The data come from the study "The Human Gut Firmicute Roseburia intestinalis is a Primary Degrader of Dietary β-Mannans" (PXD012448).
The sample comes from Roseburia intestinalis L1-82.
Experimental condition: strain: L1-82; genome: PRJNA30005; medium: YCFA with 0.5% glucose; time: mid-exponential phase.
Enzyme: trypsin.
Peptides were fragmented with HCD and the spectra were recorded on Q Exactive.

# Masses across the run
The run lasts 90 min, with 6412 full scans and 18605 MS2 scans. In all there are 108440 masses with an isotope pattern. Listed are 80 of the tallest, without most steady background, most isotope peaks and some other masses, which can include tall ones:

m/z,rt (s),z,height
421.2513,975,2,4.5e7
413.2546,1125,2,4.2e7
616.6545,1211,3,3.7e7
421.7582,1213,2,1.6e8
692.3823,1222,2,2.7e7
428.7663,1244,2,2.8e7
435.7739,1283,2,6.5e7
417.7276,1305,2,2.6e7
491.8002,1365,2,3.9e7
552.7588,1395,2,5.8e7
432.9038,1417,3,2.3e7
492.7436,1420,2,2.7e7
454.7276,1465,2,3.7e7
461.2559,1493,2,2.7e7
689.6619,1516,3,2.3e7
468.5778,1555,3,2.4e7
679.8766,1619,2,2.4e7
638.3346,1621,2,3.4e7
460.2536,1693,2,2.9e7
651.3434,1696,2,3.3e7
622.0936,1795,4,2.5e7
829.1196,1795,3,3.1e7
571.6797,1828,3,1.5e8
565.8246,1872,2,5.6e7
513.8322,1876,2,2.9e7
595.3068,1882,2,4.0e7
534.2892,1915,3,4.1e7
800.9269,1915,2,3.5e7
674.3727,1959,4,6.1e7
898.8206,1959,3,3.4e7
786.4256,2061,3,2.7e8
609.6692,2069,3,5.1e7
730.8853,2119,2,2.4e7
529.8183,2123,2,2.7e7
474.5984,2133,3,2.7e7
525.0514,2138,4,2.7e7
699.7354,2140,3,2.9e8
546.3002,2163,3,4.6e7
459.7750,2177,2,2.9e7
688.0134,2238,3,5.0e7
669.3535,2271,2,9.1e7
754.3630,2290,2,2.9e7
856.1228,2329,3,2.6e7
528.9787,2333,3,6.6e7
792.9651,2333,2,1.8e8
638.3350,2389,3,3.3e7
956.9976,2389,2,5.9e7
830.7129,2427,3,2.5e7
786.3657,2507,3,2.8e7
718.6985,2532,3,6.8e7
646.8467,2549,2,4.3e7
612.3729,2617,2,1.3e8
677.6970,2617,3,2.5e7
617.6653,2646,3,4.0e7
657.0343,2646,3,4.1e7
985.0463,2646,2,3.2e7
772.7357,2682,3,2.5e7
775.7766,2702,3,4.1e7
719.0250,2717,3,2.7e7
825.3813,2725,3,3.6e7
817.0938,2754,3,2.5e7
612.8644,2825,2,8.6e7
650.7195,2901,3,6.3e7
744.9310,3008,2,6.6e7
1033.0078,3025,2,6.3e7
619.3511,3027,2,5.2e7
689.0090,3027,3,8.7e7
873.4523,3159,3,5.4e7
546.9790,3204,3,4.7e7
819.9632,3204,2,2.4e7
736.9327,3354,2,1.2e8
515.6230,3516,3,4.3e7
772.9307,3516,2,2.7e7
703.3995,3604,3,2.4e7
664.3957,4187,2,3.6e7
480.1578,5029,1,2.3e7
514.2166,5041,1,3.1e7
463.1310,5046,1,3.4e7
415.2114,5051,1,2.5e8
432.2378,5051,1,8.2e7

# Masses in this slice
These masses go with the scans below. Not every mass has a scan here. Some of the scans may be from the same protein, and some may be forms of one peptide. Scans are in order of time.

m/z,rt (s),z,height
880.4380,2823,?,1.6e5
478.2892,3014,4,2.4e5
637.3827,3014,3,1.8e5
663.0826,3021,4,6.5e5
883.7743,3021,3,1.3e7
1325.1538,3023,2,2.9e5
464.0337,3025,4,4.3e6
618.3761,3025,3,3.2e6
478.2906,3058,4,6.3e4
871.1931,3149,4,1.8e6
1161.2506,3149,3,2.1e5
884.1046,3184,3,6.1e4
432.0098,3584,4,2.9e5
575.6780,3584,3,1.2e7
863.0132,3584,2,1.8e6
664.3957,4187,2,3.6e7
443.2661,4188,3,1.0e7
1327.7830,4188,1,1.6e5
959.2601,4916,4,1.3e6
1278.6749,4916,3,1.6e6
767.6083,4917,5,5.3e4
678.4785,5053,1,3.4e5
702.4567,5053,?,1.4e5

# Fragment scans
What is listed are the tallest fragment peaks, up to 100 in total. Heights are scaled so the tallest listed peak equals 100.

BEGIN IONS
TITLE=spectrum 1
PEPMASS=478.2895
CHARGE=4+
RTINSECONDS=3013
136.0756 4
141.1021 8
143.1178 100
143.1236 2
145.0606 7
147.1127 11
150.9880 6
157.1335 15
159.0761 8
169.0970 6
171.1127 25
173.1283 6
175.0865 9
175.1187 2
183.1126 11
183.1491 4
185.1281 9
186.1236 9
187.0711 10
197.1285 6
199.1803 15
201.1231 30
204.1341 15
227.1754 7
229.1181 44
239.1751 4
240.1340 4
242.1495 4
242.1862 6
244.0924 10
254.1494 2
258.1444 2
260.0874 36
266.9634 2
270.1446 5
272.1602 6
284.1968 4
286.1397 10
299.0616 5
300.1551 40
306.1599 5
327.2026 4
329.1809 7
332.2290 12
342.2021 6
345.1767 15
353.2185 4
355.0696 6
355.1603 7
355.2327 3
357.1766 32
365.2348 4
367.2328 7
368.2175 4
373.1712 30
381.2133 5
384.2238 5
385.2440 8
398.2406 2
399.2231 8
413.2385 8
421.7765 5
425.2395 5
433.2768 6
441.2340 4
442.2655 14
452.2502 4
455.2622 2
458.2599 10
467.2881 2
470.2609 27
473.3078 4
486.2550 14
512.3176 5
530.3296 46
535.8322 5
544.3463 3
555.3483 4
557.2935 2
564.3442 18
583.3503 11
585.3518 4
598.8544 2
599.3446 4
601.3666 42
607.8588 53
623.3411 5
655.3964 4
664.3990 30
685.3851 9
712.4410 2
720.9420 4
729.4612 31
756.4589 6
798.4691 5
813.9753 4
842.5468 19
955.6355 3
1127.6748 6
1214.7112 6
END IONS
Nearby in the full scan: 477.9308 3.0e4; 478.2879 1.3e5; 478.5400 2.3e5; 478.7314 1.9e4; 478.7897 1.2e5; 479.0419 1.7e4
Candidate sequences:
#1 GIIDAILSGDILKAPTK[+57.0215]K (0.40)
#2 GIIDAILSGDILKAPTKK[+57.0215] (0.30)
The fragments leave the site open.
Source protein: Phosphoenolpyruvate carboxykinase (ATP) (pckA, C7GDF5), if the peptide is right
Fragment annotation for the first candidate: y1 = 147.1127, y2 = 332.2290, y3 = 433.2768, y4 = 530.3296, y5 = 601.3666, y6 = 729.4612, y6^2+ = 365.2348, y7 = 842.5468, y7^2+ = 421.7765, y8 = 955.6355, y9^2+ = 535.8322, y10 = 1127.6748, y10^2+ = 564.3442, y11 = 1214.7112, y11^2+ = 607.8588, y12^2+ = 664.3990, y13^2+ = 720.9420, y14^2+ = 756.4589, y15^2+ = 813.9753, b2 = 171.1127, b3 = 284.1968, b4 = 399.2231, b5 = 470.2609, b6 = 583.3503, b13^2+ = 655.3964, y4-18 = 512.3176, y6-17 = 712.4410, y11-18^2+ = 598.8544, y11-17^2+ = 599.3446, b4-18 = 381.2133, b5-18 = 452.2502, a2 = 143.1178, a5 = 442.2655, a6 = 555.3483, internal AP-28 = 141.1021, internal SG = 145.0606, internal AI-28 = 157.1335, internal DA-28 = 159.0761, internal AP = 169.0970, internal LS-28 = 173.1283, internal LS-18 = 183.1126, internal AI = 185.1281, internal DA = 187.0711, internal II-28 = 199.1803, internal LS = 201.1231, internal II = 227.1754, internal ID = 229.1181, internal LSG-18 = 240.1340, internal LK = 242.1862, internal LSG = 258.1444, internal SGD = 260.0874, internal APT = 270.1446, internal GDI = 286.1397, internal IDA = 300.1551, internal IID = 342.2021, internal LSGD = 373.1712, internal PTK[+57.0215] = 384.2238, internal AILS = 385.2440, internal KAPT = 398.2406, internal IIDA = 413.2385, internal APTK[+57.0215] = 455.2622

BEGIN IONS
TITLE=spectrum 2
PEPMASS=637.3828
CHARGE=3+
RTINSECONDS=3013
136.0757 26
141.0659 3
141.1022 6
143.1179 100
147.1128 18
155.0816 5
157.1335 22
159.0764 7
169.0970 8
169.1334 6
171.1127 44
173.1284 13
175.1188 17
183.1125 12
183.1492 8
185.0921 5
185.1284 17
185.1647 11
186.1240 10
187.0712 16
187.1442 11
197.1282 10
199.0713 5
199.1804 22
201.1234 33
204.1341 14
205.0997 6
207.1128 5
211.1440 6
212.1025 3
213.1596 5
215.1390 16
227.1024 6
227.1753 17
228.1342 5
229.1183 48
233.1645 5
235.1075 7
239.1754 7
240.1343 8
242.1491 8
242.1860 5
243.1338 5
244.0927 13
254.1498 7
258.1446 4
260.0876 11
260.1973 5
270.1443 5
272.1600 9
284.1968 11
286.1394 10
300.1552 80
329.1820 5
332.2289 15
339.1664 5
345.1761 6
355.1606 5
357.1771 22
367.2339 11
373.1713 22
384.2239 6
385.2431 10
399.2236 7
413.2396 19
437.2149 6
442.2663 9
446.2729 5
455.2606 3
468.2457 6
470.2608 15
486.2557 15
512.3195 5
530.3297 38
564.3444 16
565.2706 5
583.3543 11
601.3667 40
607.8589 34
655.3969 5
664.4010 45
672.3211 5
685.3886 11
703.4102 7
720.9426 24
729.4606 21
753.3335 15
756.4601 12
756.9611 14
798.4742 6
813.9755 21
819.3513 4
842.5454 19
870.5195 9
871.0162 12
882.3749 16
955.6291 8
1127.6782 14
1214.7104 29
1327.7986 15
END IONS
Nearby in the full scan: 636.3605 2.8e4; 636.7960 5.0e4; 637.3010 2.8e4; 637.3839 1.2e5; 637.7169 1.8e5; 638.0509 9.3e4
Candidate sequences:
#1 GIIDAILSGDILKAPTKK[+57.0215] (0.50)
#2 GIIDAILSGDILKAPTK[+57.0215]K (0.20)
The fragments leave the site open.
Source protein: Phosphoenolpyruvate carboxykinase (ATP) (pckA, C7GDF5), if the peptide is right
Fragment annotation for the first candidate: y1 = 204.1341, y2 = 332.2289, y4 = 530.3297, y5 = 601.3667, y6 = 729.4606, y7 = 842.5454, y8 = 955.6291, y10 = 1127.6782, y10^2+ = 564.3444, y11 = 1214.7104, y11^2+ = 607.8589, y12 = 1327.7986, y12^2+ = 664.4010, y13^2+ = 720.9426, y14^2+ = 756.4601, y15^2+ = 813.9755, y16^2+ = 870.5195, b2 = 171.1127, b3 = 284.1968, b4 = 399.2236, b5 = 470.2608, y1-18 = 186.1240, y4-18 = 512.3195, a2 = 143.1179, a5 = 442.2663, internal AP-28 = 141.1022, internal AI-28 = 157.1335, internal DA-28 = 159.0764, internal AP = 169.0970, internal LS-28 = 173.1284, internal LS-18 = 183.1125, internal AI = 185.1284, internal DA = 187.0712, internal II-28 = 199.1804, internal LS = 201.1234, internal II = 227.1753, internal ID = 229.1183, internal LSG-18 = 240.1343, internal LK = 242.1860, internal LSG = 258.1446, internal SGD = 260.0876, internal APT = 270.1443, internal GDI = 286.1394, internal IDA = 300.1552, internal LSGD = 373.1713, internal AILS = 385.2431, internal IIDA = 413.2396, y14^2+ 13C = 756.9611, y16^2+ 13C = 871.0162

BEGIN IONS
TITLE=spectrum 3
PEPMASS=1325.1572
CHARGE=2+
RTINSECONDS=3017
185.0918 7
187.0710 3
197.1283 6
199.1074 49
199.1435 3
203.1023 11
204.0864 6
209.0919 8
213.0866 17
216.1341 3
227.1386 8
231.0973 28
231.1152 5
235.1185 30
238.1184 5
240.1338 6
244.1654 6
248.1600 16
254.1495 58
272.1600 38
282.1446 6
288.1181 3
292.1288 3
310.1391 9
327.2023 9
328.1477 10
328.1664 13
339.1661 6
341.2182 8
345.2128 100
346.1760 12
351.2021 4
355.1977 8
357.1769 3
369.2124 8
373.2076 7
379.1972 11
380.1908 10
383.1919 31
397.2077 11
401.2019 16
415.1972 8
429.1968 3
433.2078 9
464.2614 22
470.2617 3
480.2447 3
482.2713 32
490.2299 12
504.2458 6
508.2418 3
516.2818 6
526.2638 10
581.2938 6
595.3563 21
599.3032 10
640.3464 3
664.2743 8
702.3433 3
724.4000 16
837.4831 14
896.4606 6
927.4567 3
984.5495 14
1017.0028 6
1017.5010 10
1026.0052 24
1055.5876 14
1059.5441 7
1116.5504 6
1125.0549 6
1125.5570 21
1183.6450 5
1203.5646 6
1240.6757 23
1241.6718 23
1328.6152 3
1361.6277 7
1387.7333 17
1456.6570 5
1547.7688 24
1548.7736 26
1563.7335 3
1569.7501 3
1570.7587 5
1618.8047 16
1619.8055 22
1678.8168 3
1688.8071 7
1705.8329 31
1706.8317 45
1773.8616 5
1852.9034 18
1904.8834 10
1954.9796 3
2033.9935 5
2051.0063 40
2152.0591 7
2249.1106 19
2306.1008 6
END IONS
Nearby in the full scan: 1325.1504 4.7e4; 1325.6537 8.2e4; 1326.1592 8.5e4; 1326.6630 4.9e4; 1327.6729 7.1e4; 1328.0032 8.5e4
Candidate sequences:
#1 GITEPTPTFSAC[+57.0215]FGQAFLELHPTK (0.99)
Source protein: Phosphoenolpyruvate carboxykinase (ATP) (pckA, C7GDF5)
Fragment annotation: y2 = 248.1600, y3 = 345.2128, y4 = 482.2713, y5 = 595.3563, y6 = 724.4000, y7 = 837.4831, y8 = 984.5495, y9 = 1055.5876, y10 = 1183.6450, y11 = 1240.6757, y12 = 1387.7333, y13 = 1547.7688, y14 = 1618.8047, y15 = 1705.8329, y16 = 1852.9034, y18 = 2051.0063, y18^2+ = 1026.0052, y19 = 2152.0591, y20 = 2249.1106, y20^2+ = 1125.0549, b3 = 272.1600, b4 = 401.2019, b6 = 599.3032, y3-18 = 327.2023, y4-18 = 464.2614, y15-17 = 1688.8071, y18-17 = 2033.9935, y18-18^2+ = 1017.0028, y18-17^2+ = 1017.5010, y20-17^2+ = 1116.5504, b3-18 = 254.1495, b4-18 = 383.1919, b5-18 = 480.2447, b6-18 = 581.2938, a3 = 244.1654, a4 = 373.2076, internal PT = 199.1074, internal TE-28 = 203.1023, internal TE-18 = 213.0866, internal TE = 231.0973, internal HP = 235.1185, internal TEP-18 = 310.1391, internal TEP = 328.1477, internal PTF-18 = 328.1664, internal PTF = 346.1760, internal ELH = 380.1908, internal PTPT = 397.2077, internal TEPT = 429.1968, internal PTFS = 433.2078, internal PTFSA = 504.2458, internal PTFSAC[+57.0215] = 664.2743, y11 13C = 1241.6718, y13 13C = 1548.7736, y14 13C = 1619.8055, y15 13C = 1706.8317

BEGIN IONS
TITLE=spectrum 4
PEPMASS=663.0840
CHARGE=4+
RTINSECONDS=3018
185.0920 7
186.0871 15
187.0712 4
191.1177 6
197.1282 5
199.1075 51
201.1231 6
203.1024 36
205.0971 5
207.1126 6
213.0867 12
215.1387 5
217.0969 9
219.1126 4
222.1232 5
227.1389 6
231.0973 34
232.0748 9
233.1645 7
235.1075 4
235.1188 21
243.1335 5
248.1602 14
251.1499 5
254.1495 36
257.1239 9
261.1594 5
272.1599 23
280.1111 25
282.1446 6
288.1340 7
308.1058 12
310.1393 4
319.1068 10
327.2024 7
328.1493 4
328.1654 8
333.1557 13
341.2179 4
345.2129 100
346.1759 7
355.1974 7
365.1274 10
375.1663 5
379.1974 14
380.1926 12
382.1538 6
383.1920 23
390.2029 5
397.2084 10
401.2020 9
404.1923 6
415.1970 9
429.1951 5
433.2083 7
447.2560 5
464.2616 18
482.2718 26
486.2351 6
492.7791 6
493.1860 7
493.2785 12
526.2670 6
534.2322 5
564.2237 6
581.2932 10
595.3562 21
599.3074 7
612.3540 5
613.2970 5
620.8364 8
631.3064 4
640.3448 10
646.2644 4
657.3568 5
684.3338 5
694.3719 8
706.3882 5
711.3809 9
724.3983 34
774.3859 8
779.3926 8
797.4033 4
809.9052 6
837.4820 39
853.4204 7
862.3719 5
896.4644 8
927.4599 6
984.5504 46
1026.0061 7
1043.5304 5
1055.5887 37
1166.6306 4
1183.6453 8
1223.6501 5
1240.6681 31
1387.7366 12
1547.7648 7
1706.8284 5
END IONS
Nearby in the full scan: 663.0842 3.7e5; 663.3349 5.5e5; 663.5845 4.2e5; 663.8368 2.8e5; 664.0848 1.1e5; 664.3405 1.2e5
Same neutral mass as scan 3, in a different charge state and at about the same time. Recurring here: scan 3's y7, y8, y9, y10, y11, y12, y13 and y18^2+.
Candidate sequences:
#1 GITEPTPTFSAC[+57.0215]FGQAFLELHPTK (0.99)
Source protein: Phosphoenolpyruvate carboxykinase (ATP) (pckA, C7GDF5)
Fragment annotation: y2 = 248.1602, y3 = 345.2129, y4 = 482.2718, y5 = 595.3562, y6 = 724.3983, y7 = 837.4820, y8 = 984.5504, y8^2+ = 492.7791, y9 = 1055.5887, y10 = 1183.6453, y11 = 1240.6681, y11^2+ = 620.8364, y12 = 1387.7366, y12^2+ = 694.3719, y13 = 1547.7648, y13^2+ = 774.3859, y14^2+ = 809.9052, y15^2+ = 853.4204, y18^2+ = 1026.0061, y18^3+ = 684.3338, b3 = 272.1599, b4 = 401.2020, b6 = 599.3074, b8 = 797.4033, y3-18 = 327.2024, y4-18 = 464.2616, y6-18 = 706.3882, y11-17 = 1223.6501, b3-18 = 254.1495, b4-18 = 383.1920, b6-18 = 581.2932, b8-18 = 779.3926, internal GQ = 186.0871, internal AF-28 = 191.1177, internal IT-18 = 197.1282, internal PT = 199.1075, internal TE-28 = 203.1024, internal FG = 205.0971, internal FS-28 = 207.1126, internal TE-18 = 213.0867, internal IT = 215.1387, internal FS-18 = 217.0969, internal AF = 219.1126, internal TE = 231.0973, internal AC[+57.0215] = 232.0748, internal FL-28 = 233.1645, internal FS = 235.1075, internal HP = 235.1188, internal LE = 243.1335, internal LH = 251.1499, internal GQA = 257.1239, internal FL = 261.1594, internal C[+57.0215]F-28 = 280.1111, internal C[+57.0215]F = 308.1058, internal TEP-18 = 310.1393, internal SAC[+57.0215] = 319.1068, internal TEP = 328.1493, internal PTF-18 = 328.1654, internal FGQ = 333.1557, internal PTF = 346.1759, internal C[+57.0215]FG = 365.1274, internal ELH = 380.1926, internal FLE = 390.2029, internal PTPT = 397.2084, internal FGQA = 404.1923, internal TEPT = 429.1951, internal PTFS = 433.2083, internal C[+57.0215]FGQ = 493.1860, internal LELH = 493.2785, internal PTPTFS = 631.3064

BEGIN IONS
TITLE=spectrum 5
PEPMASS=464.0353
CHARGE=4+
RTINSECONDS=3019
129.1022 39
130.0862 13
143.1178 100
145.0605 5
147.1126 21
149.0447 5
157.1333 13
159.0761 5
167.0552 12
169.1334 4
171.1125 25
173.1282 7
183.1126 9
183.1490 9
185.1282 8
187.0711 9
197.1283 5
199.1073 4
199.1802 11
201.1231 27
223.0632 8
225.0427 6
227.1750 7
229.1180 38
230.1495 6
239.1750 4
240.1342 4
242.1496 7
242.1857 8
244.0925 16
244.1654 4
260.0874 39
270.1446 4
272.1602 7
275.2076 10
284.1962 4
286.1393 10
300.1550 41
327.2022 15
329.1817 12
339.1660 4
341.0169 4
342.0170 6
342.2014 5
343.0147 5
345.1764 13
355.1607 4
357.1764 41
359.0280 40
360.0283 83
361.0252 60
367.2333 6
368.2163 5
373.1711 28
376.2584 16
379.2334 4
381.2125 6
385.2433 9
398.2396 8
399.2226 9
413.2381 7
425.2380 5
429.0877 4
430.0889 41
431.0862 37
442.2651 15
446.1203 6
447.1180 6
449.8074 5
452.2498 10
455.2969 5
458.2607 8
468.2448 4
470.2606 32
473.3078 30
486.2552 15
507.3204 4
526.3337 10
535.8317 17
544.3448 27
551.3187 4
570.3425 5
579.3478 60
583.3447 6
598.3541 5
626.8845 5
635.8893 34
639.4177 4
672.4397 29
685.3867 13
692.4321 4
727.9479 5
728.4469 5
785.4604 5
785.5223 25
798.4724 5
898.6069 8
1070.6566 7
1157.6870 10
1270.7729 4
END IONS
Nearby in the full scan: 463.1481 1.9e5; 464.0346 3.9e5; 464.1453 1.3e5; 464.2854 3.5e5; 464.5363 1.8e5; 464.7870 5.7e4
Candidate sequences:
#1 GIIDAILSGDILKAPTKK (0.99)
Source protein: Phosphoenolpyruvate carboxykinase (ATP) (pckA, C7GDF5)
Fragment annotation: y1 = 147.1126, y2 = 275.2076, y3 = 376.2584, y4 = 473.3078, y5 = 544.3448, y6 = 672.4397, y7 = 785.5223, y8 = 898.6069, y8^2+ = 449.8074, y9^2+ = 507.3204, y10 = 1070.6566, y10^2+ = 535.8317, y11 = 1157.6870, y11^2+ = 579.3478, y12 = 1270.7729, y12^2+ = 635.8893, y13^2+ = 692.4321, y14^2+ = 727.9479, y15^2+ = 785.4604, b2 = 171.1125, b3 = 284.1962, b4 = 399.2226, b5 = 470.2606, b6 = 583.3447, y1-18 = 129.1022, y1-17 = 130.0862, y4-18 = 455.2969, y5-18 = 526.3337, y11-18^2+ = 570.3425, y12-18^2+ = 626.8845, b4-18 = 381.2125, b5-18 = 452.2498, a2 = 143.1178, a5 = 442.2651, internal SGD = 260.0874, internal APT = 270.1446, internal GDI = 286.1393, internal IDA = 300.1550, internal PTK = 327.2022, internal IID = 342.2014, internal LSGD = 373.1711, internal AILS = 385.2433, internal KAPT = 398.2396, internal IIDA = 413.2381, y14^2+ 13C = 728.4469

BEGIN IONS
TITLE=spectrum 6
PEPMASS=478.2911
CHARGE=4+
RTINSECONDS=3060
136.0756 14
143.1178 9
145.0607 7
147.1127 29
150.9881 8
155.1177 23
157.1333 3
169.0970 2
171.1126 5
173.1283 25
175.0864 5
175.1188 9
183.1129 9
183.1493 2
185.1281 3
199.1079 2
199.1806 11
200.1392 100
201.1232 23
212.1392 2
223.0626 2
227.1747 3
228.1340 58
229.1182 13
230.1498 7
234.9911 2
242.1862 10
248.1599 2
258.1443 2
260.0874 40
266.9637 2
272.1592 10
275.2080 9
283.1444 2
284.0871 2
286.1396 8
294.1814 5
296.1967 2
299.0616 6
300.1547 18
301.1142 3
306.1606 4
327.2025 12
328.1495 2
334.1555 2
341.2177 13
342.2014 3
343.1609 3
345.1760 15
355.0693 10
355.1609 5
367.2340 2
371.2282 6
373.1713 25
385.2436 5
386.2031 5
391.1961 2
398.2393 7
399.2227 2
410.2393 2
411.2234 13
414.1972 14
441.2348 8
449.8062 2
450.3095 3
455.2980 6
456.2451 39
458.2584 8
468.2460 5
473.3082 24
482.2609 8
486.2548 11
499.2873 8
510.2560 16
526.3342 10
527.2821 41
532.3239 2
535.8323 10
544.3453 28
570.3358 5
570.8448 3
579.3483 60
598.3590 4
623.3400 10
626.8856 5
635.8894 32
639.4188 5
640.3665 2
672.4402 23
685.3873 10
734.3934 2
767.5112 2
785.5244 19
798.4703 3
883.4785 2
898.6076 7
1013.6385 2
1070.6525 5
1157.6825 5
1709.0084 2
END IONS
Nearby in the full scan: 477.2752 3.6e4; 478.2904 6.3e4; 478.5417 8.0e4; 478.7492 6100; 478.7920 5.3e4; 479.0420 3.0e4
Compared with scan 5, the neutral mass is about 57.02 Da heavier. Shared peaks include scan 5's y7, y8, y8^2+, y10, y10^2+, y11, y11^2+ and y12^2+. Shifted by that mass: that scan's b2 to 228.1340, b3 to 341.2177, b4 to 456.2451, b5 to 527.2821, b6 to 640.3665.
Candidate sequences:
#1 [+57.0215]-GIIDAILSGDILKAPTKK (0.75)
Source protein: Phosphoenolpyruvate carboxykinase (ATP) (pckA, C7GDF5), if the peptide is right
Fragment annotation: y1 = 147.1127, y2 = 275.2080, y4 = 473.3082, y5 = 544.3453, y6 = 672.4402, y7 = 785.5244, y8 = 898.6076, y8^2+ = 449.8062, y9 = 1013.6385, y10 = 1070.6525, y10^2+ = 535.8323, y11 = 1157.6825, y11^2+ = 579.3483, y12^2+ = 635.8894, b2 = 228.1340, b3 = 341.2177, b4 = 456.2451, b5 = 527.2821, b6 = 640.3665, y4-18 = 455.2980, y5-18 = 526.3342, y7-18 = 767.5112, y12-18^2+ = 626.8856, a2 = 200.1392, a5 = 499.2873, internal SG = 145.0607, internal AI-28 = 157.1333, internal AP = 169.0970, internal PT-28 = 171.1126, internal LS-28 = 173.1283, internal LS-18 = 183.1129, internal AI = 185.1281, internal PT = 199.1079, internal II-28 = 199.1806, internal LS = 201.1232, internal TK-18 = 212.1392, internal II = 227.1747, internal ID = 229.1182, internal TK = 230.1498, internal LK = 242.1862, internal LSG = 258.1443, internal SGD = 260.0874, internal GDI = 286.1396, internal IDA = 300.1547, internal PTK = 327.2025, internal IID = 342.2014, internal ILSG = 371.2282, internal LSGD = 373.1713, internal AILS = 385.2436, internal KAPT = 398.2393, internal GDIL = 399.2227

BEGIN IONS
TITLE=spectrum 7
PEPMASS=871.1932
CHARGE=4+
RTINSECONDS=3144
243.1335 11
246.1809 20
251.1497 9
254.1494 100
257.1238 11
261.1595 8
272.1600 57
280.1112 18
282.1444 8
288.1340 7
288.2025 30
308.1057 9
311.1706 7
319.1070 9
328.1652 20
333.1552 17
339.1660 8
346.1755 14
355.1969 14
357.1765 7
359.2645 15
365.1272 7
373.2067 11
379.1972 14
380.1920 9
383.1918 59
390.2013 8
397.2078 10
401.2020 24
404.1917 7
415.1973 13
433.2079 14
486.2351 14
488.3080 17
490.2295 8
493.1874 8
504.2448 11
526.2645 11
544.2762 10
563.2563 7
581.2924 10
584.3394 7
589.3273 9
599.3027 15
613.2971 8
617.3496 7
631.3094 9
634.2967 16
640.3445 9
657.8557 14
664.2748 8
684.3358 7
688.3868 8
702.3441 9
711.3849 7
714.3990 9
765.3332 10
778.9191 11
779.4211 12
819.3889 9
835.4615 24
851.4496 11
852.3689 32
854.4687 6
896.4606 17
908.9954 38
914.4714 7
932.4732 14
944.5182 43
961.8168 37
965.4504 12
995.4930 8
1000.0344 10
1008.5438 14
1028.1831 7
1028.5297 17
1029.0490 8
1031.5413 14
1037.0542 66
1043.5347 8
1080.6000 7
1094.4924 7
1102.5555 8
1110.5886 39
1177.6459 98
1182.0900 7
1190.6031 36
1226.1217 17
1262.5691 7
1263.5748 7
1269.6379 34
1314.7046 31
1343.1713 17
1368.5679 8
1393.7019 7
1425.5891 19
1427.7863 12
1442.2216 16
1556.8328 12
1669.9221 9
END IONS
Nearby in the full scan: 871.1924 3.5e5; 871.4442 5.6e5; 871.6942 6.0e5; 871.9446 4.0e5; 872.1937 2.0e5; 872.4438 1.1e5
Against scan 4, the neutral mass is about 832.44 Da heavier. Recurring here: that scan's b3, b4 and b6. Shifted by that mass: scan 4's y2 to 1080.6000 (y9 here), y3 to 1177.6459 (y10 here), y4 to 1314.7046 (y11 here), y5 to 1427.7863 (y12 here), y6 to 1556.8328 (y13 here).
Candidate sequences:
#1 GITEPTPTFSAC[+57.0215]FGQAFLELHPTKYAEELVK (0.99)
Source protein: Phosphoenolpyruvate carboxykinase (ATP) (pckA, C7GDF5)
Fragment annotation: y2 = 246.1809, y3 = 359.2645, y4 = 488.3080, y5 = 617.3496, y6 = 688.3868, y7 = 851.4496, y9 = 1080.6000, y10 = 1177.6459, y10^2+ = 589.3273, y11 = 1314.7046, y11^2+ = 657.8557, y12 = 1427.7863, y12^2+ = 714.3990, y13 = 1556.8328, y13^2+ = 778.9191, y14 = 1669.9221, y14^2+ = 835.4615, y15^2+ = 908.9954, y16^2+ = 944.5182, y17^2+ = 1008.5438, y18^2+ = 1037.0542, y19^2+ = 1110.5886, y20^2+ = 1190.6031, y21^2+ = 1226.1217, y22^2+ = 1269.6379, y23^2+ = 1343.1713, y24^2+ = 1393.7019, y25^2+ = 1442.2216, y25^3+ = 961.8168, y26^3+ = 995.4930, b3 = 272.1600, b4 = 401.2020, b6 = 599.3027, b12 = 1262.5691, y17-17^2+ = 1000.0344, y20-17^2+ = 1182.0900, b3-18 = 254.1494, b4-18 = 383.1918, b6-18 = 581.2924, a4 = 373.2067, internal LE = 243.1335, internal LH = 251.1497, internal GQA = 257.1238, internal FL = 261.1595, internal C[+57.0215]F-28 = 280.1112, internal C[+57.0215]F = 308.1057, internal SAC[+57.0215] = 319.1070, internal PTF-18 = 328.1652, internal FGQ = 333.1552, internal PTF = 346.1755, internal C[+57.0215]FG = 365.1272, internal ELH = 380.1920, internal FLE = 390.2013, internal PTPT = 397.2078, internal FGQA = 404.1917, internal PTFS = 433.2079, internal C[+57.0215]FGQ = 493.1874, internal PTFSA = 504.2448, internal PTPTF = 544.2762, internal PTPTFS = 631.3094, internal PTFSAC[+57.0215] = 664.2748, y13^2+ 13C = 779.4211, b12 13C = 1263.5748

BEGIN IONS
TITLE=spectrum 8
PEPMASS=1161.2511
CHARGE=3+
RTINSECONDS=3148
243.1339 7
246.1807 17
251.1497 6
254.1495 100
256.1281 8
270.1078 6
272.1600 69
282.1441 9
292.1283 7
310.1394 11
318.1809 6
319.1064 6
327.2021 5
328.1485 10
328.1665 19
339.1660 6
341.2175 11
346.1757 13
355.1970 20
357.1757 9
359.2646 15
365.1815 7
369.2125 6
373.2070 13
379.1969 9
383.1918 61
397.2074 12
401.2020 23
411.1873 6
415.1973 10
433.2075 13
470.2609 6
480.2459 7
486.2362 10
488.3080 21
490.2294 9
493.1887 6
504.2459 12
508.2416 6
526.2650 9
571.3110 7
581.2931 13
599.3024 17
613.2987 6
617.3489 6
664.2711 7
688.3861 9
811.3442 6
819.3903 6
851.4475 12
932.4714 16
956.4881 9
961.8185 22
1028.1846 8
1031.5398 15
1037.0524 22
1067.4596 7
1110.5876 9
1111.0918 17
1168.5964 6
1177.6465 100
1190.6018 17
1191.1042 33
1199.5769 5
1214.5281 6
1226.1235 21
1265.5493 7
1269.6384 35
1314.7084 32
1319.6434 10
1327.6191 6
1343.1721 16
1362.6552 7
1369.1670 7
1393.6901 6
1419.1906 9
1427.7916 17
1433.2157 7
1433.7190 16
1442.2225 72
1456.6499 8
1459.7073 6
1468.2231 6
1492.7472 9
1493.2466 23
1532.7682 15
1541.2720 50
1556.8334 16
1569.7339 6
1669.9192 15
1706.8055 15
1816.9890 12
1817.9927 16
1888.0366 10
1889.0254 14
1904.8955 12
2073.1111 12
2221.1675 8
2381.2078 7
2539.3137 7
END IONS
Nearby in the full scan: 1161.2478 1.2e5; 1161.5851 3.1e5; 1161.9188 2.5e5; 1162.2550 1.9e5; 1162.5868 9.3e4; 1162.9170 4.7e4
The same neutral mass as scan 7, at another charge and at about the same time. Recurring here: that scan's y18^2+, y19^2+, y20^2+, y21^2+, y22^2+, y23^2+, y24^2+ and y25^2+.
Candidate sequences:
#1 GITEPTPTFSAC[+57.0215]FGQAFLELHPTKYAEELVK (0.99)
Source protein: Phosphoenolpyruvate carboxykinase (ATP) (pckA, C7GDF5)
Fragment annotation: y2 = 246.1807, y3 = 359.2646, y4 = 488.3080, y5 = 617.3489, y6 = 688.3861, y7 = 851.4475, y10 = 1177.6465, y11 = 1314.7084, y12 = 1427.7916, y13 = 1556.8334, y14 = 1669.9192, y15 = 1816.9890, y16 = 1888.0366, y18 = 2073.1111, y18^2+ = 1037.0524, y19^2+ = 1110.5876, y20^2+ = 1190.6018, y21^2+ = 1226.1235, y22^2+ = 1269.6384, y23^2+ = 1343.1721, y24^2+ = 1393.6901, y25^2+ = 1442.2225, y26^2+ = 1492.7472, y27^2+ = 1541.2720, b3 = 272.1600, b4 = 401.2020, b6 = 599.3024, y25-17^2+ = 1433.7190, y27-17^2+ = 1532.7682, b3-18 = 254.1495, b4-18 = 383.1918, b5-18 = 480.2459, b6-18 = 581.2931, a4 = 373.2070, a6 = 571.3110, internal LE = 243.1339, internal LH = 251.1497, internal TEP-18 = 310.1394, internal SAC[+57.0215] = 319.1064, internal PTK = 327.2021, internal TEP = 328.1485, internal PTF-18 = 328.1665, internal PTF = 346.1757, internal PTPT = 397.2074, internal PTFS = 433.2075, internal C[+57.0215]FGQ = 493.1887, internal PTFSA = 504.2459, internal PTFSAC[+57.0215] = 664.2711, y19^2+ 13C = 1111.0918, y20^2+ 13C = 1191.1042, y26^2+ 13C = 1493.2466, y15 13C = 1817.9927, y16 13C = 1889.0254

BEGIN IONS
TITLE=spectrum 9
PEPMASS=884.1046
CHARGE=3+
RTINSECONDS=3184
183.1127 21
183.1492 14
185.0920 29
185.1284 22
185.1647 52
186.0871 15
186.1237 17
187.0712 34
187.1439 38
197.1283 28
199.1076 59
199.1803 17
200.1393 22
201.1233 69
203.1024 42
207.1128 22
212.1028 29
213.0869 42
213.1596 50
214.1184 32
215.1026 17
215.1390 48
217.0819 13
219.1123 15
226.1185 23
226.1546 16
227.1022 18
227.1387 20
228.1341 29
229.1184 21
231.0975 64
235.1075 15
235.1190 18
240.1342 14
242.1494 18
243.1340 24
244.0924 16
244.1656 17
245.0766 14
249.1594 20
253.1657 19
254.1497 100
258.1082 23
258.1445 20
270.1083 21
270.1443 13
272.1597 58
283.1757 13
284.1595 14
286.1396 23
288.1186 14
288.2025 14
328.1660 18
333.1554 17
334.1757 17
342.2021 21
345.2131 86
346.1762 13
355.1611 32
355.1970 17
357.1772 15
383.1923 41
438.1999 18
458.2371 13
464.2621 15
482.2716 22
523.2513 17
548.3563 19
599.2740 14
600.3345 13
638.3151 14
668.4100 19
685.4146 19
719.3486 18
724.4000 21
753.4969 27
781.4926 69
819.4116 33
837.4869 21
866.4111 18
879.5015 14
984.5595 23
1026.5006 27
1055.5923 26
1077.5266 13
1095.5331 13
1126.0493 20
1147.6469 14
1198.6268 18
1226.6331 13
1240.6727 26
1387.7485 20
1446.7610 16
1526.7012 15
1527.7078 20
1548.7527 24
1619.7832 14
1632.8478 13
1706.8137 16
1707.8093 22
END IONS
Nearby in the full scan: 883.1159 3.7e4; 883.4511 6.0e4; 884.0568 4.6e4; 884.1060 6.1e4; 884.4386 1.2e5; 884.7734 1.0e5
Candidate sequences:
#1 GITEPTPTFSAC[+57.0215]FGQ[+0.9840]AFLELHPTK (0.40)
#2 GITEPTPTFSAC[+57.0215]FGQAFLELHPTK via the M+1 peak (0.10)
The 1 Da shift has two readings: isotope or deamidation.
Source protein: Phosphoenolpyruvate carboxykinase (ATP) (pckA, C7GDF5), if the peptide is right
Fragment annotation for the first candidate: y3 = 345.2131, y4 = 482.2716, y6 = 724.4000, y7 = 837.4869, y8 = 984.5595, y9 = 1055.5923, y13 = 1548.7527, y14 = 1619.7832, y15 = 1706.8137, y18^2+ = 1026.5006, b3 = 272.1597, y4-18 = 464.2621, b3-18 = 254.1497, b4-18 = 383.1923, a3 = 244.1656, internal GQ[+0.9840]A = 258.1082, internal PTF-18 = 328.1660, internal PTF = 346.1762, y15 13C = 1707.8093

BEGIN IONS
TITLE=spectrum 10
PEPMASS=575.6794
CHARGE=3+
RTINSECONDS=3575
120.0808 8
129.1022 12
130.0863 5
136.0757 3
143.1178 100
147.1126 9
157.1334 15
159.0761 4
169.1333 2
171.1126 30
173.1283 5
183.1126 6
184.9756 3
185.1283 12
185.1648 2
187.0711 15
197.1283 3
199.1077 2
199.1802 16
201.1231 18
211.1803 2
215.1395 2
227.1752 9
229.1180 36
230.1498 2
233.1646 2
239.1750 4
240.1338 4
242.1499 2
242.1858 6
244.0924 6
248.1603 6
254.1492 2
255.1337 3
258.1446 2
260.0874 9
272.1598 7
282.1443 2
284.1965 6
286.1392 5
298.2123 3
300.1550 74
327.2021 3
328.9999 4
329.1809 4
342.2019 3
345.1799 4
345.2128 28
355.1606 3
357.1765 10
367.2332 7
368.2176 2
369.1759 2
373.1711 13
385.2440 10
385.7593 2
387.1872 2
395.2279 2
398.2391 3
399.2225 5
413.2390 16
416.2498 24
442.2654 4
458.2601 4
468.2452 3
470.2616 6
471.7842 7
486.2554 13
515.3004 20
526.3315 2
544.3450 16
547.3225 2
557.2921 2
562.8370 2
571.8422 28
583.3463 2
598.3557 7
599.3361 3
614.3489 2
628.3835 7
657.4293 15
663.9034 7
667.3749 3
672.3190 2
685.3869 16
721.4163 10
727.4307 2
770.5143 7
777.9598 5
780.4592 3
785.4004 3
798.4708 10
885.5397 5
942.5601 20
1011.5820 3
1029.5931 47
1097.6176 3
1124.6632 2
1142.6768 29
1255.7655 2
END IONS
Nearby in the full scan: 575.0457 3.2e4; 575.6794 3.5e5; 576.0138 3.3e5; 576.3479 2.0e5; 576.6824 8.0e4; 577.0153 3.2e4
Compared with scan 5, this peptide measures about 128.10 Da lighter. The peaks in common include scan 5's b2, b3, b4, b5, b6 and y1. Shifted by that mass: that scan's y3 to 248.1603 (y2 here), y4 to 345.2128 (y3 here), y5 to 416.2498 (y4 here), y6 to 544.3450 (y5 here), y7 to 657.4293 (y6 here).
Candidate sequences:
#1 GIIDAILSGDILKAPTK (0.99)
Source protein: Phosphoenolpyruvate carboxykinase (ATP) (pckA, C7GDF5)
Fragment annotation: y1 = 147.1126, y2 = 248.1603, y3 = 345.2128, y4 = 416.2498, y5 = 544.3450, y6 = 657.4293, y7 = 770.5143, y7^2+ = 385.7593, y8 = 885.5397, y9 = 942.5601, y9^2+ = 471.7842, y10 = 1029.5931, y10^2+ = 515.3004, y11 = 1142.6768, y11^2+ = 571.8422, y12 = 1255.7655, y12^2+ = 628.3835, y13^2+ = 663.9034, y14^2+ = 721.4163, y15^2+ = 777.9598, b2 = 171.1126, b3 = 284.1965, b4 = 399.2225, b5 = 470.2616, b6 = 583.3463, y1-18 = 129.1022, y1-17 = 130.0863, y2-18 = 230.1498, y3-18 = 327.2021, y4-18 = 398.2391, y5-18 = 526.3315, y10-18 = 1011.5820, y11-18 = 1124.6632, y11-18^2+ = 562.8370, a2 = 143.1178, a5 = 442.2654, internal AI-28 = 157.1334, internal DA-28 = 159.0761, internal LS-28 = 173.1283, internal LS-18 = 183.1126, internal AI = 185.1283, internal DA = 187.0711, internal PT = 199.1077, internal II-28 = 199.1802, internal LS = 201.1231, internal II = 227.1752, internal ID = 229.1180, internal LSG-18 = 240.1338, internal LK = 242.1858, internal LSG = 258.1446, internal SGD = 260.0874, internal GDI = 286.1392, internal AIL = 298.2123, internal IDA = 300.1550, internal IID = 342.2019, internal LSGD = 373.1711, internal AILS = 385.2440, internal IIDA = 413.2390

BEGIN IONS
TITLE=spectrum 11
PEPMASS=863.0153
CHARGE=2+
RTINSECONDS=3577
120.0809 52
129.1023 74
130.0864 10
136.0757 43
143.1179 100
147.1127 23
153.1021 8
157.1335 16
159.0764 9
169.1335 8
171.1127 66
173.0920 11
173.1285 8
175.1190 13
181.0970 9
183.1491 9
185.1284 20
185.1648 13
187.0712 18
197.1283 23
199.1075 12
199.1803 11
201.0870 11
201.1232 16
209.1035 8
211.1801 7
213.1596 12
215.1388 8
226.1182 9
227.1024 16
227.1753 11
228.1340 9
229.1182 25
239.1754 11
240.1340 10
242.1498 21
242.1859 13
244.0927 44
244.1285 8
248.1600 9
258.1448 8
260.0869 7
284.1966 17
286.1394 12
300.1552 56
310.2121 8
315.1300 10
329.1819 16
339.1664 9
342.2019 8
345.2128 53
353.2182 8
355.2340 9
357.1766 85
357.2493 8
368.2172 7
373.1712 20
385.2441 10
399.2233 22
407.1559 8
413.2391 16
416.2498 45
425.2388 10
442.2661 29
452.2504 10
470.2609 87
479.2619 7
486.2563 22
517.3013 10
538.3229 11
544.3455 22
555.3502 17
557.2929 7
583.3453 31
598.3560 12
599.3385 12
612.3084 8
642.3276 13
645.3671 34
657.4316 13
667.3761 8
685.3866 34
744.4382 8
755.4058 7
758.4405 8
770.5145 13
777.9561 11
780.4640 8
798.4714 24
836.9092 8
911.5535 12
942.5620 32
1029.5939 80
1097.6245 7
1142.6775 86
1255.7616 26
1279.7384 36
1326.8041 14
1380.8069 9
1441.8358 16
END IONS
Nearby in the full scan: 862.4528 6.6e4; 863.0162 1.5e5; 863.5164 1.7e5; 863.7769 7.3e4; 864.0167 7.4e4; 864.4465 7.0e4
The same neutral mass as scan 10, at another charge and at about the same time. Shared peaks include scan 10's y5, y6, y7, y9, y10, y11, y12 and y15^2+.
Candidate sequences:
#1 GIIDAILSGDILKAPTK (0.99)
Source protein: Phosphoenolpyruvate carboxykinase (ATP) (pckA, C7GDF5)
Fragment annotation: y1 = 147.1127, y2 = 248.1600, y3 = 345.2128, y4 = 416.2498, y5 = 544.3455, y6 = 657.4316, y7 = 770.5145, y9 = 942.5620, y10 = 1029.5939, y11 = 1142.6775, y12 = 1255.7616, y13 = 1326.8041, y14 = 1441.8358, y15^2+ = 777.9561, b2 = 171.1127, b3 = 284.1966, b4 = 399.2233, b5 = 470.2609, b6 = 583.3453, b14 = 1380.8069, y1-18 = 129.1023, y1-17 = 130.0864, b2-18 = 153.1021, b5-18 = 452.2504, a2 = 143.1179, a5 = 442.2661, a6 = 555.3502, internal LSG-18 = 240.1340, internal LSG = 258.1448, internal SGD = 260.0869, internal GDI = 286.1394, internal IDA = 300.1552, internal IID = 342.2019, internal LSGD = 373.1712, internal AILS = 385.2441, internal IIDA = 413.2391

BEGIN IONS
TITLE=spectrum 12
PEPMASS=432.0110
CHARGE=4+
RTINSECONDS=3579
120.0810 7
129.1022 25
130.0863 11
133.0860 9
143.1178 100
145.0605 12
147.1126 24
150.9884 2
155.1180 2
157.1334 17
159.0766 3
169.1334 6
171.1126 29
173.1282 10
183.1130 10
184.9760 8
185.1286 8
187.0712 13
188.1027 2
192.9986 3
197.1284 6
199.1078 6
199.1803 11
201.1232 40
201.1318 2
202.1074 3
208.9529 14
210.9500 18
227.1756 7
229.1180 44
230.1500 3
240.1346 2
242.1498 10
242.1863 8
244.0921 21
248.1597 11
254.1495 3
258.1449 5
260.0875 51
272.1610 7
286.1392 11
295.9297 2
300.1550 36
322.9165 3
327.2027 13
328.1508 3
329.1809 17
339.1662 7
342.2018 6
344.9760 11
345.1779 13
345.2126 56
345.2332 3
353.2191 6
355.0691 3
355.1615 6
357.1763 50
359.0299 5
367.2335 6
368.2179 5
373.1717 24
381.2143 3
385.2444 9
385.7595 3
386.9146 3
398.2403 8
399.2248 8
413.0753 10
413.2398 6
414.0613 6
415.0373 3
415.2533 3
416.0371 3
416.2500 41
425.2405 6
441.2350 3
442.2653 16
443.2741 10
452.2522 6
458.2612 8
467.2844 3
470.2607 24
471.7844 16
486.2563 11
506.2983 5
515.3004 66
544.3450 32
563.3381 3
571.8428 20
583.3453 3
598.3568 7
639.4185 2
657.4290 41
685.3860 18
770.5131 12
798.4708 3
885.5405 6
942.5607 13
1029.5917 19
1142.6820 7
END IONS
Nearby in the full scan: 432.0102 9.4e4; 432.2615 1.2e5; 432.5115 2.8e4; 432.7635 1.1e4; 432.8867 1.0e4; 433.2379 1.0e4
The same neutral mass as scan 11, at another charge and at about the same time. Shared peaks include scan 11's y3, y4, y5, y6, y7, y9, y10 and y11.
Candidate sequences:
#1 GIIDAILSGDILKAPTK (0.99)
Source protein: Phosphoenolpyruvate carboxykinase (ATP) (pckA, C7GDF5)
Fragment annotation: y1 = 147.1126, y2 = 248.1597, y3 = 345.2126, y4 = 416.2500, y5 = 544.3450, y6 = 657.4290, y7 = 770.5131, y7^2+ = 385.7595, y8 = 885.5405, y8^2+ = 443.2741, y9 = 942.5607, y9^2+ = 471.7844, y10 = 1029.5917, y10^2+ = 515.3004, y11 = 1142.6820, y11^2+ = 571.8428, b2 = 171.1126, b4 = 399.2248, b5 = 470.2607, b6 = 583.3453, y1-18 = 129.1022, y1-17 = 130.0863, y2-18 = 230.1500, y3-18 = 327.2027, y4-18 = 398.2403, y6-18 = 639.4185, y10-18^2+ = 506.2983, b4-18 = 381.2143, b5-18 = 452.2522, a2 = 143.1178, a5 = 442.2653, internal SG = 145.0605, internal AI-28 = 157.1334, internal DA-28 = 159.0766, internal LS-28 = 173.1282, internal LS-18 = 183.1130, internal AI = 185.1286, internal DA = 187.0712, internal PT = 199.1078, internal II-28 = 199.1803, internal LS = 201.1232, internal II = 227.1756, internal ID = 229.1180, internal LSG-18 = 240.1346, internal LK = 242.1863, internal LSG = 258.1449, internal SGD = 260.0875, internal GDI = 286.1392, internal IDA = 300.1550, internal IID = 342.2018, internal LSGD = 373.1717, internal AILS = 385.2444, internal IIDA = 413.2398

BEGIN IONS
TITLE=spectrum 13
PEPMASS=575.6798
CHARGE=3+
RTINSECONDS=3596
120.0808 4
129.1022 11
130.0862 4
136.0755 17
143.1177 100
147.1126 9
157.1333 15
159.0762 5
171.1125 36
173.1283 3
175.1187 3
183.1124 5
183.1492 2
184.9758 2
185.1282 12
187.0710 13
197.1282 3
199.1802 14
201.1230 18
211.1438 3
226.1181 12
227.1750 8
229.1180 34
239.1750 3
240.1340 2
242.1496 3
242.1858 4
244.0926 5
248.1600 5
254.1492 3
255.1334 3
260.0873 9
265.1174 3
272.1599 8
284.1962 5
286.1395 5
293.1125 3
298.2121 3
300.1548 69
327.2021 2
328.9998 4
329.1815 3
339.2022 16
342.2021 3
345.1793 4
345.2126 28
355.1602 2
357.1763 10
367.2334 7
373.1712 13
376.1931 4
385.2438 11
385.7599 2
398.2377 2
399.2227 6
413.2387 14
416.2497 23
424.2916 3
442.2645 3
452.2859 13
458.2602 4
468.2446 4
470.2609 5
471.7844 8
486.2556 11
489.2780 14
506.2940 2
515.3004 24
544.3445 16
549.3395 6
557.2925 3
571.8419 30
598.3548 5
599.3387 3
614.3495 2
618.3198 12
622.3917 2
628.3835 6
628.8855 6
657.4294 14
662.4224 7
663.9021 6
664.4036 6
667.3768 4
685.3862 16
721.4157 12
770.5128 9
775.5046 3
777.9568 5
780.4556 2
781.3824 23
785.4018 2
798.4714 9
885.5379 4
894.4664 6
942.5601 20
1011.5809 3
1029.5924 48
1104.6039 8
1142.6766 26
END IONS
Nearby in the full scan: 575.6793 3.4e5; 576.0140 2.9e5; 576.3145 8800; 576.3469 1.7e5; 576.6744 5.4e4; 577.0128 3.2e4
Same precursor as scan 10 and at about the same time. Shared peaks include scan 10's y10, y10^2+, y11, y11^2+, y12^2+, y13^2+, y14^2+ and y15^2+.
Candidate sequences:
#1 GIIDAILSGDILKAPTK (0.99)
Source protein: Phosphoenolpyruvate carboxykinase (ATP) (pckA, C7GDF5)
Fragment annotation: y1 = 147.1126, y2 = 248.1600, y3 = 345.2126, y4 = 416.2497, y5 = 544.3445, y6 = 657.4294, y7 = 770.5128, y7^2+ = 385.7599, y8 = 885.5379, y9 = 942.5601, y9^2+ = 471.7844, y10 = 1029.5924, y10^2+ = 515.3004, y11 = 1142.6766, y11^2+ = 571.8419, y12^2+ = 628.3835, y13^2+ = 663.9021, y14^2+ = 721.4157, y15^2+ = 777.9568, b2 = 171.1125, b3 = 284.1962, b4 = 399.2227, b5 = 470.2609, y1-18 = 129.1022, y1-17 = 130.0862, y3-18 = 327.2021, y4-18 = 398.2377, y10-18 = 1011.5809, y10-18^2+ = 506.2940, a2 = 143.1177, a5 = 442.2645, internal AI-28 = 157.1333, internal DA-28 = 159.0762, internal LS-28 = 173.1283, internal LS-18 = 183.1124, internal AI = 185.1282, internal DA = 187.0710, internal II-28 = 199.1802, internal LS = 201.1230, internal II = 227.1750, internal ID = 229.1180, internal LK = 242.1858, internal SGD = 260.0873, internal GDI = 286.1395, internal AIL = 298.2121, internal IDA = 300.1548, internal IID = 342.2021, internal LSGD = 373.1712, internal AILS = 385.2438, internal IIDA = 413.2387, y12^2+ 13C = 628.8855, y13^2+ 13C = 664.4036

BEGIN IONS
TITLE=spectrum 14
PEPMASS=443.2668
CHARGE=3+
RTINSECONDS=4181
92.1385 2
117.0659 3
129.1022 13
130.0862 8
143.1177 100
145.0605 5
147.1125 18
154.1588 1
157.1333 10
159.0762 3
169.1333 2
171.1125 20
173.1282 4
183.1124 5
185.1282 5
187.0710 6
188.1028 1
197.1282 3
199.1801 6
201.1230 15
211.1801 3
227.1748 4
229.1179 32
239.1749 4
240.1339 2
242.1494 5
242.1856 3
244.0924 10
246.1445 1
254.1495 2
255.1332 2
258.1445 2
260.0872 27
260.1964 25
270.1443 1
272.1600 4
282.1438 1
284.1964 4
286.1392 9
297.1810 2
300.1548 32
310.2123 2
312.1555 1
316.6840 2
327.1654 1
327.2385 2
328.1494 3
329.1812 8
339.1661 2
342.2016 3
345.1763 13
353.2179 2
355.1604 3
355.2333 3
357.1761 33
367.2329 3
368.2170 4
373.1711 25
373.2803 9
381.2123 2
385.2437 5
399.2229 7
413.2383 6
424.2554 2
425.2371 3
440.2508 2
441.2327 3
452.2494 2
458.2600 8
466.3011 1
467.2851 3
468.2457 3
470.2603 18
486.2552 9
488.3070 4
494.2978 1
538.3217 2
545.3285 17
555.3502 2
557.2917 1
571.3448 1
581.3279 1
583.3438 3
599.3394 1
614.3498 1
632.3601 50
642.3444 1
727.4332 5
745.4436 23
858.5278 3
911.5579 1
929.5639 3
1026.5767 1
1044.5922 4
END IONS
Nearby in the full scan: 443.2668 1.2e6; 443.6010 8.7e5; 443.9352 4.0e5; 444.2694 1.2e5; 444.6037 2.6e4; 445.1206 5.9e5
Compared with scan 12, this peptide measures about 397.24 Da lighter. The peaks in common include that scan's b2, b4, b5, b6 and y1. Shifted by that mass: that scan's y6 to 260.1964 (y2 here), y7 to 373.2803 (y3 here), y8 to 488.3070 (y4 here), y9 to 545.3285 (y5 here), y10 to 632.3601 (y6 here).
Candidate sequences:
#1 GIIDAILSGDILK (0.99)
Source protein: Phosphoenolpyruvate carboxykinase (ATP) (pckA, C7GDF5)
Fragment annotation: y1 = 147.1125, y2 = 260.1964, y3 = 373.2803, y4 = 488.3070, y5 = 545.3285, y6 = 632.3601, y6^2+ = 316.6840, y7 = 745.4436, y8 = 858.5278, y9 = 929.5639, y10 = 1044.5922, y12^3+ = 424.2554, b2 = 171.1125, b3 = 284.1964, b4 = 399.2229, b5 = 470.2603, b6 = 583.3438, y1-18 = 129.1022, y1-17 = 130.0862, y2-18 = 242.1856, y6-18 = 614.3498, y7-18 = 727.4332, y9-18 = 911.5579, y10-18 = 1026.5767, b4-18 = 381.2123, b5-18 = 452.2494, a2 = 143.1177, a6 = 555.3502, internal SG-28 = 117.0659, internal SG = 145.0605, internal AI-28 = 157.1333, internal DA-28 = 159.0762, internal LS-28 = 173.1282, internal LS-18 = 183.1124, internal AI = 185.1282, internal DA = 187.0710, internal II-28 = 199.1801, internal LS = 201.1230, internal II = 227.1748, internal ID = 229.1179, internal LSG-18 = 240.1339, internal LSG = 258.1445, internal SGD = 260.0872, internal GDI = 286.1392, internal IDA = 300.1548, internal IID = 342.2016, internal LSGD = 373.1711, internal AILS = 385.2437, internal IIDA = 413.2383

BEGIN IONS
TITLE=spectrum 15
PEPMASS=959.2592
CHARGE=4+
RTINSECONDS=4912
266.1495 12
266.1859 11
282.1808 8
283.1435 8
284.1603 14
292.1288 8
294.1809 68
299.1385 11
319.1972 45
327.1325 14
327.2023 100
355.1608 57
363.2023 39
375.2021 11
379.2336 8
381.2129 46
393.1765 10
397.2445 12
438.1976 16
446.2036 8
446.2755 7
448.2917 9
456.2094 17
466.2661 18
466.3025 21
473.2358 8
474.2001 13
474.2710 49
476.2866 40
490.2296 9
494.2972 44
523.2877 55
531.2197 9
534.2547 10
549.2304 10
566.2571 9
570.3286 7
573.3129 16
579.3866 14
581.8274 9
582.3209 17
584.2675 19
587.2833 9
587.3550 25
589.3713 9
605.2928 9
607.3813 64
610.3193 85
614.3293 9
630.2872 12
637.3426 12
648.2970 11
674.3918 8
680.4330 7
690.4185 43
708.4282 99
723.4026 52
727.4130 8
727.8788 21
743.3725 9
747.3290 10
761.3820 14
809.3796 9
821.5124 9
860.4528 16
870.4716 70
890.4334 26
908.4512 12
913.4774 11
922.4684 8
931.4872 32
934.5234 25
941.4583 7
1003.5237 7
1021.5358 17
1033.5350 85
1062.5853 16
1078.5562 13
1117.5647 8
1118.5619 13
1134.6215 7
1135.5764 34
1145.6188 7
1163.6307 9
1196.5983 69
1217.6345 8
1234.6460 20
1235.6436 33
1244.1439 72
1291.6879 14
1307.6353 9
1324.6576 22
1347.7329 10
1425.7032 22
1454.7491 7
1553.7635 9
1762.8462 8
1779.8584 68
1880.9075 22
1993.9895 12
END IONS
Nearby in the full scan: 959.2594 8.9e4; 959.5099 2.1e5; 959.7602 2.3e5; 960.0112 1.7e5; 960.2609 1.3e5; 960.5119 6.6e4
Candidate sequences:
#1 NVIFLSADAFGVLPPVSILTPEQTQYYFLSGFTAK (0.99)
Source protein: Phosphoenolpyruvate carboxykinase (ATP) (pckA, C7GDF5)
Fragment annotation: y3 = 319.1972, y4 = 466.2661, y5 = 523.2877, y6 = 610.3193, y7 = 723.4026, y8 = 870.4716, y9 = 1033.5350, y10 = 1196.5983, y11 = 1324.6576, y12 = 1425.7032, y13 = 1553.7635, y15 = 1779.8584, y15^2+ = 890.4334, y16 = 1880.9075, y17 = 1993.9895, y22^2+ = 1244.1439, b3 = 327.2023, b4 = 474.2710, b5 = 587.3550, b6 = 674.3918, b8 = 860.4528, b9 = 931.4872, b10 = 1078.5562, b11 = 1135.5764, b12 = 1234.6460, b13 = 1347.7329, y11-17 = 1307.6353, y15-17 = 1762.8462, y23-18^2+ = 1291.6879, b5-17 = 570.3286, b7-18 = 727.4130, b9-18 = 913.4774, b11-18 = 1117.5647, a4 = 446.2755, internal PVS-18 = 266.1495, internal PVS = 284.1603, internal QY = 292.1288, internal PPV = 294.1809, internal YY-28 = 299.1385, internal YY = 327.1325, internal PEQ = 355.1608, internal AFGV = 375.2021, internal PPVS = 381.2129, internal TQY = 393.1765, internal PVSI = 397.2445, internal TPEQ = 456.2094, internal YYF = 474.2001, internal PPVSI = 494.2972, internal PEQTQ = 584.2675, internal YYFL = 587.2833, internal PPVSIL = 607.3813, internal PEQTQY = 747.3290

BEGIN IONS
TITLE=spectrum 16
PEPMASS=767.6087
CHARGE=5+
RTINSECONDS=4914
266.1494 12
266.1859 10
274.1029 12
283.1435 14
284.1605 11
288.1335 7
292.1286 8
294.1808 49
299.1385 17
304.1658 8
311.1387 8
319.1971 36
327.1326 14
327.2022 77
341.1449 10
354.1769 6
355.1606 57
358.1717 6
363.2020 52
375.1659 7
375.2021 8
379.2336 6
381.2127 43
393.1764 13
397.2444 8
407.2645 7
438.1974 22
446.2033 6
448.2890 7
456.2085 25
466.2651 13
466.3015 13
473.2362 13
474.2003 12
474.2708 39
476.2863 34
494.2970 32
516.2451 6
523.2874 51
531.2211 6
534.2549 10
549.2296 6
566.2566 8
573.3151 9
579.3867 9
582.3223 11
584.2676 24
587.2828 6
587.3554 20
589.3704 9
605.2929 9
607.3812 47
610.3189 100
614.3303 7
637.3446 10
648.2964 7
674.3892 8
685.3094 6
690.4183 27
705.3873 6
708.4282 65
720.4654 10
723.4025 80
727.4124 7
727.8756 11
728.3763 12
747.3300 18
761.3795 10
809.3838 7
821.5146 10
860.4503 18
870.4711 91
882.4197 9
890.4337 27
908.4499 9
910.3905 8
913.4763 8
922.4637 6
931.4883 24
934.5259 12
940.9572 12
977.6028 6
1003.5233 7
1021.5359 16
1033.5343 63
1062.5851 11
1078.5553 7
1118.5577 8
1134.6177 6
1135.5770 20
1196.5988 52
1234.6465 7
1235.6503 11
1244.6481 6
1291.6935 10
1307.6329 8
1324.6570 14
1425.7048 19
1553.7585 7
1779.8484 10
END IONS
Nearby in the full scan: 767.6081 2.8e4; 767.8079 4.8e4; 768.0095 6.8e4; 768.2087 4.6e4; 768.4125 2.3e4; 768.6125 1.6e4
Same neutral mass as scan 15, in a different charge state and at about the same time. The peaks in common include scan 15's y8, y9, y10, y11, y12, y13, y15 and y15^2+.
Candidate sequences:
#1 NVIFLSADAFGVLPPVSILTPEQTQYYFLSGFTAK (0.99)
Source protein: Phosphoenolpyruvate carboxykinase (ATP) (pckA, C7GDF5)
Fragment annotation: y3 = 319.1971, y4 = 466.2651, y5 = 523.2874, y6 = 610.3189, y7 = 723.4025, y8 = 870.4711, y9 = 1033.5343, y10 = 1196.5988, y11 = 1324.6570, y12 = 1425.7048, y13 = 1553.7585, y15 = 1779.8484, y15^2+ = 890.4337, y16^2+ = 940.9572, b3 = 327.2022, b4 = 474.2708, b5 = 587.3554, b6 = 674.3892, b8 = 860.4503, b9 = 931.4883, b10 = 1078.5553, b11 = 1135.5770, b12 = 1234.6465, y7-18 = 705.3873, y11-17 = 1307.6329, b7-18 = 727.4124, b9-18 = 913.4763, b11-17 = 1118.5577, internal PVS-18 = 266.1494, internal SAD = 274.1029, internal YF-28 = 283.1435, internal PVS = 284.1605, internal QY = 292.1286, internal PPV = 294.1808, internal YY-28 = 299.1385, internal FGV = 304.1658, internal YF = 311.1387, internal YY = 327.1326, internal PEQ = 355.1606, internal QTQ = 358.1717, internal TQY-18 = 375.1659, internal AFGV = 375.2021, internal PPVS = 381.2127, internal TQY = 393.1764, internal PVSI = 397.2444, internal VLPP = 407.2645, internal TPEQ = 456.2085, internal YYF = 474.2003, internal PPVSI = 494.2970, internal PEQTQ = 584.2676, internal YYFL = 587.2828, internal PPVSIL = 607.3812, internal PEQTQY = 747.3300, b12 13C = 1235.6503

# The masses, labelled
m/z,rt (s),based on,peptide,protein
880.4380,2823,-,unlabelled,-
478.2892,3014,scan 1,GIIDAILSGDILKAPTK[+57.0215]K (only a guess),"pckA, if the peptide is right"
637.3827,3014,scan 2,GIIDAILSGDILKAPTKK[+57.0215] (uncertain),"pckA, if the peptide is right"
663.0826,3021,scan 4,GITEPTPTFSAC[+57.0215]FGQAFLELHPTK,pckA
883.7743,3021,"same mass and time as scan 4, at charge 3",GITEPTPTFSAC[+57.0215]FGQAFLELHPTK,pckA
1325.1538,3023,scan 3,GITEPTPTFSAC[+57.0215]FGQAFLELHPTK,pckA
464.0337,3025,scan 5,GIIDAILSGDILKAPTKK,pckA
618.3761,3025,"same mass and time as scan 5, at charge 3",GIIDAILSGDILKAPTKK,pckA
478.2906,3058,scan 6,[+57.0215]-GIIDAILSGDILKAPTKK (uncertain),"pckA, if the peptide is right"
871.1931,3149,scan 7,GITEPTPTFSAC[+57.0215]FGQAFLELHPTKYAEELVK,pckA
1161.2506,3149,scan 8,GITEPTPTFSAC[+57.0215]FGQAFLELHPTKYAEELVK,pckA
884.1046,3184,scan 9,GITEPTPTFSAC[+57.0215]FGQ[+0.9840]AFLELHPTK (only a guess),"pckA, if the peptide is right"
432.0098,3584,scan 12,GIIDAILSGDILKAPTK,pckA
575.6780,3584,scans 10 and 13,GIIDAILSGDILKAPTK,pckA
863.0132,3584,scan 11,GIIDAILSGDILKAPTK,pckA
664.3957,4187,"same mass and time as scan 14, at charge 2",GIIDAILSGDILK,pckA
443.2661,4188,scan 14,GIIDAILSGDILK,pckA
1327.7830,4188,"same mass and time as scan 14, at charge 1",GIIDAILSGDILK,pckA
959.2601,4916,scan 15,NVIFLSADAFGVLPPVSILTPEQTQYYFLSGFTAK,pckA
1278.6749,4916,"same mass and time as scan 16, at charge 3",NVIFLSADAFGVLPPVSILTPEQTQYYFLSGFTAK,pckA
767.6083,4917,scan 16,NVIFLSADAFGVLPPVSILTPEQTQYYFLSGFTAK,pckA
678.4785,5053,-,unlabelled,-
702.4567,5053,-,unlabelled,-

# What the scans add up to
- Scans 3, 4, 5, 7, 8, 10, 11, 12, 13, 14, 15 and 16: 6 peptides of Phosphoenolpyruvate carboxykinase (ATP) (pckA, C7GDF5). These scans cover residues 350-384, 391-421 and 451-468 of its 534 residues. Scans 1, 2, 6 and 9 may belong here too.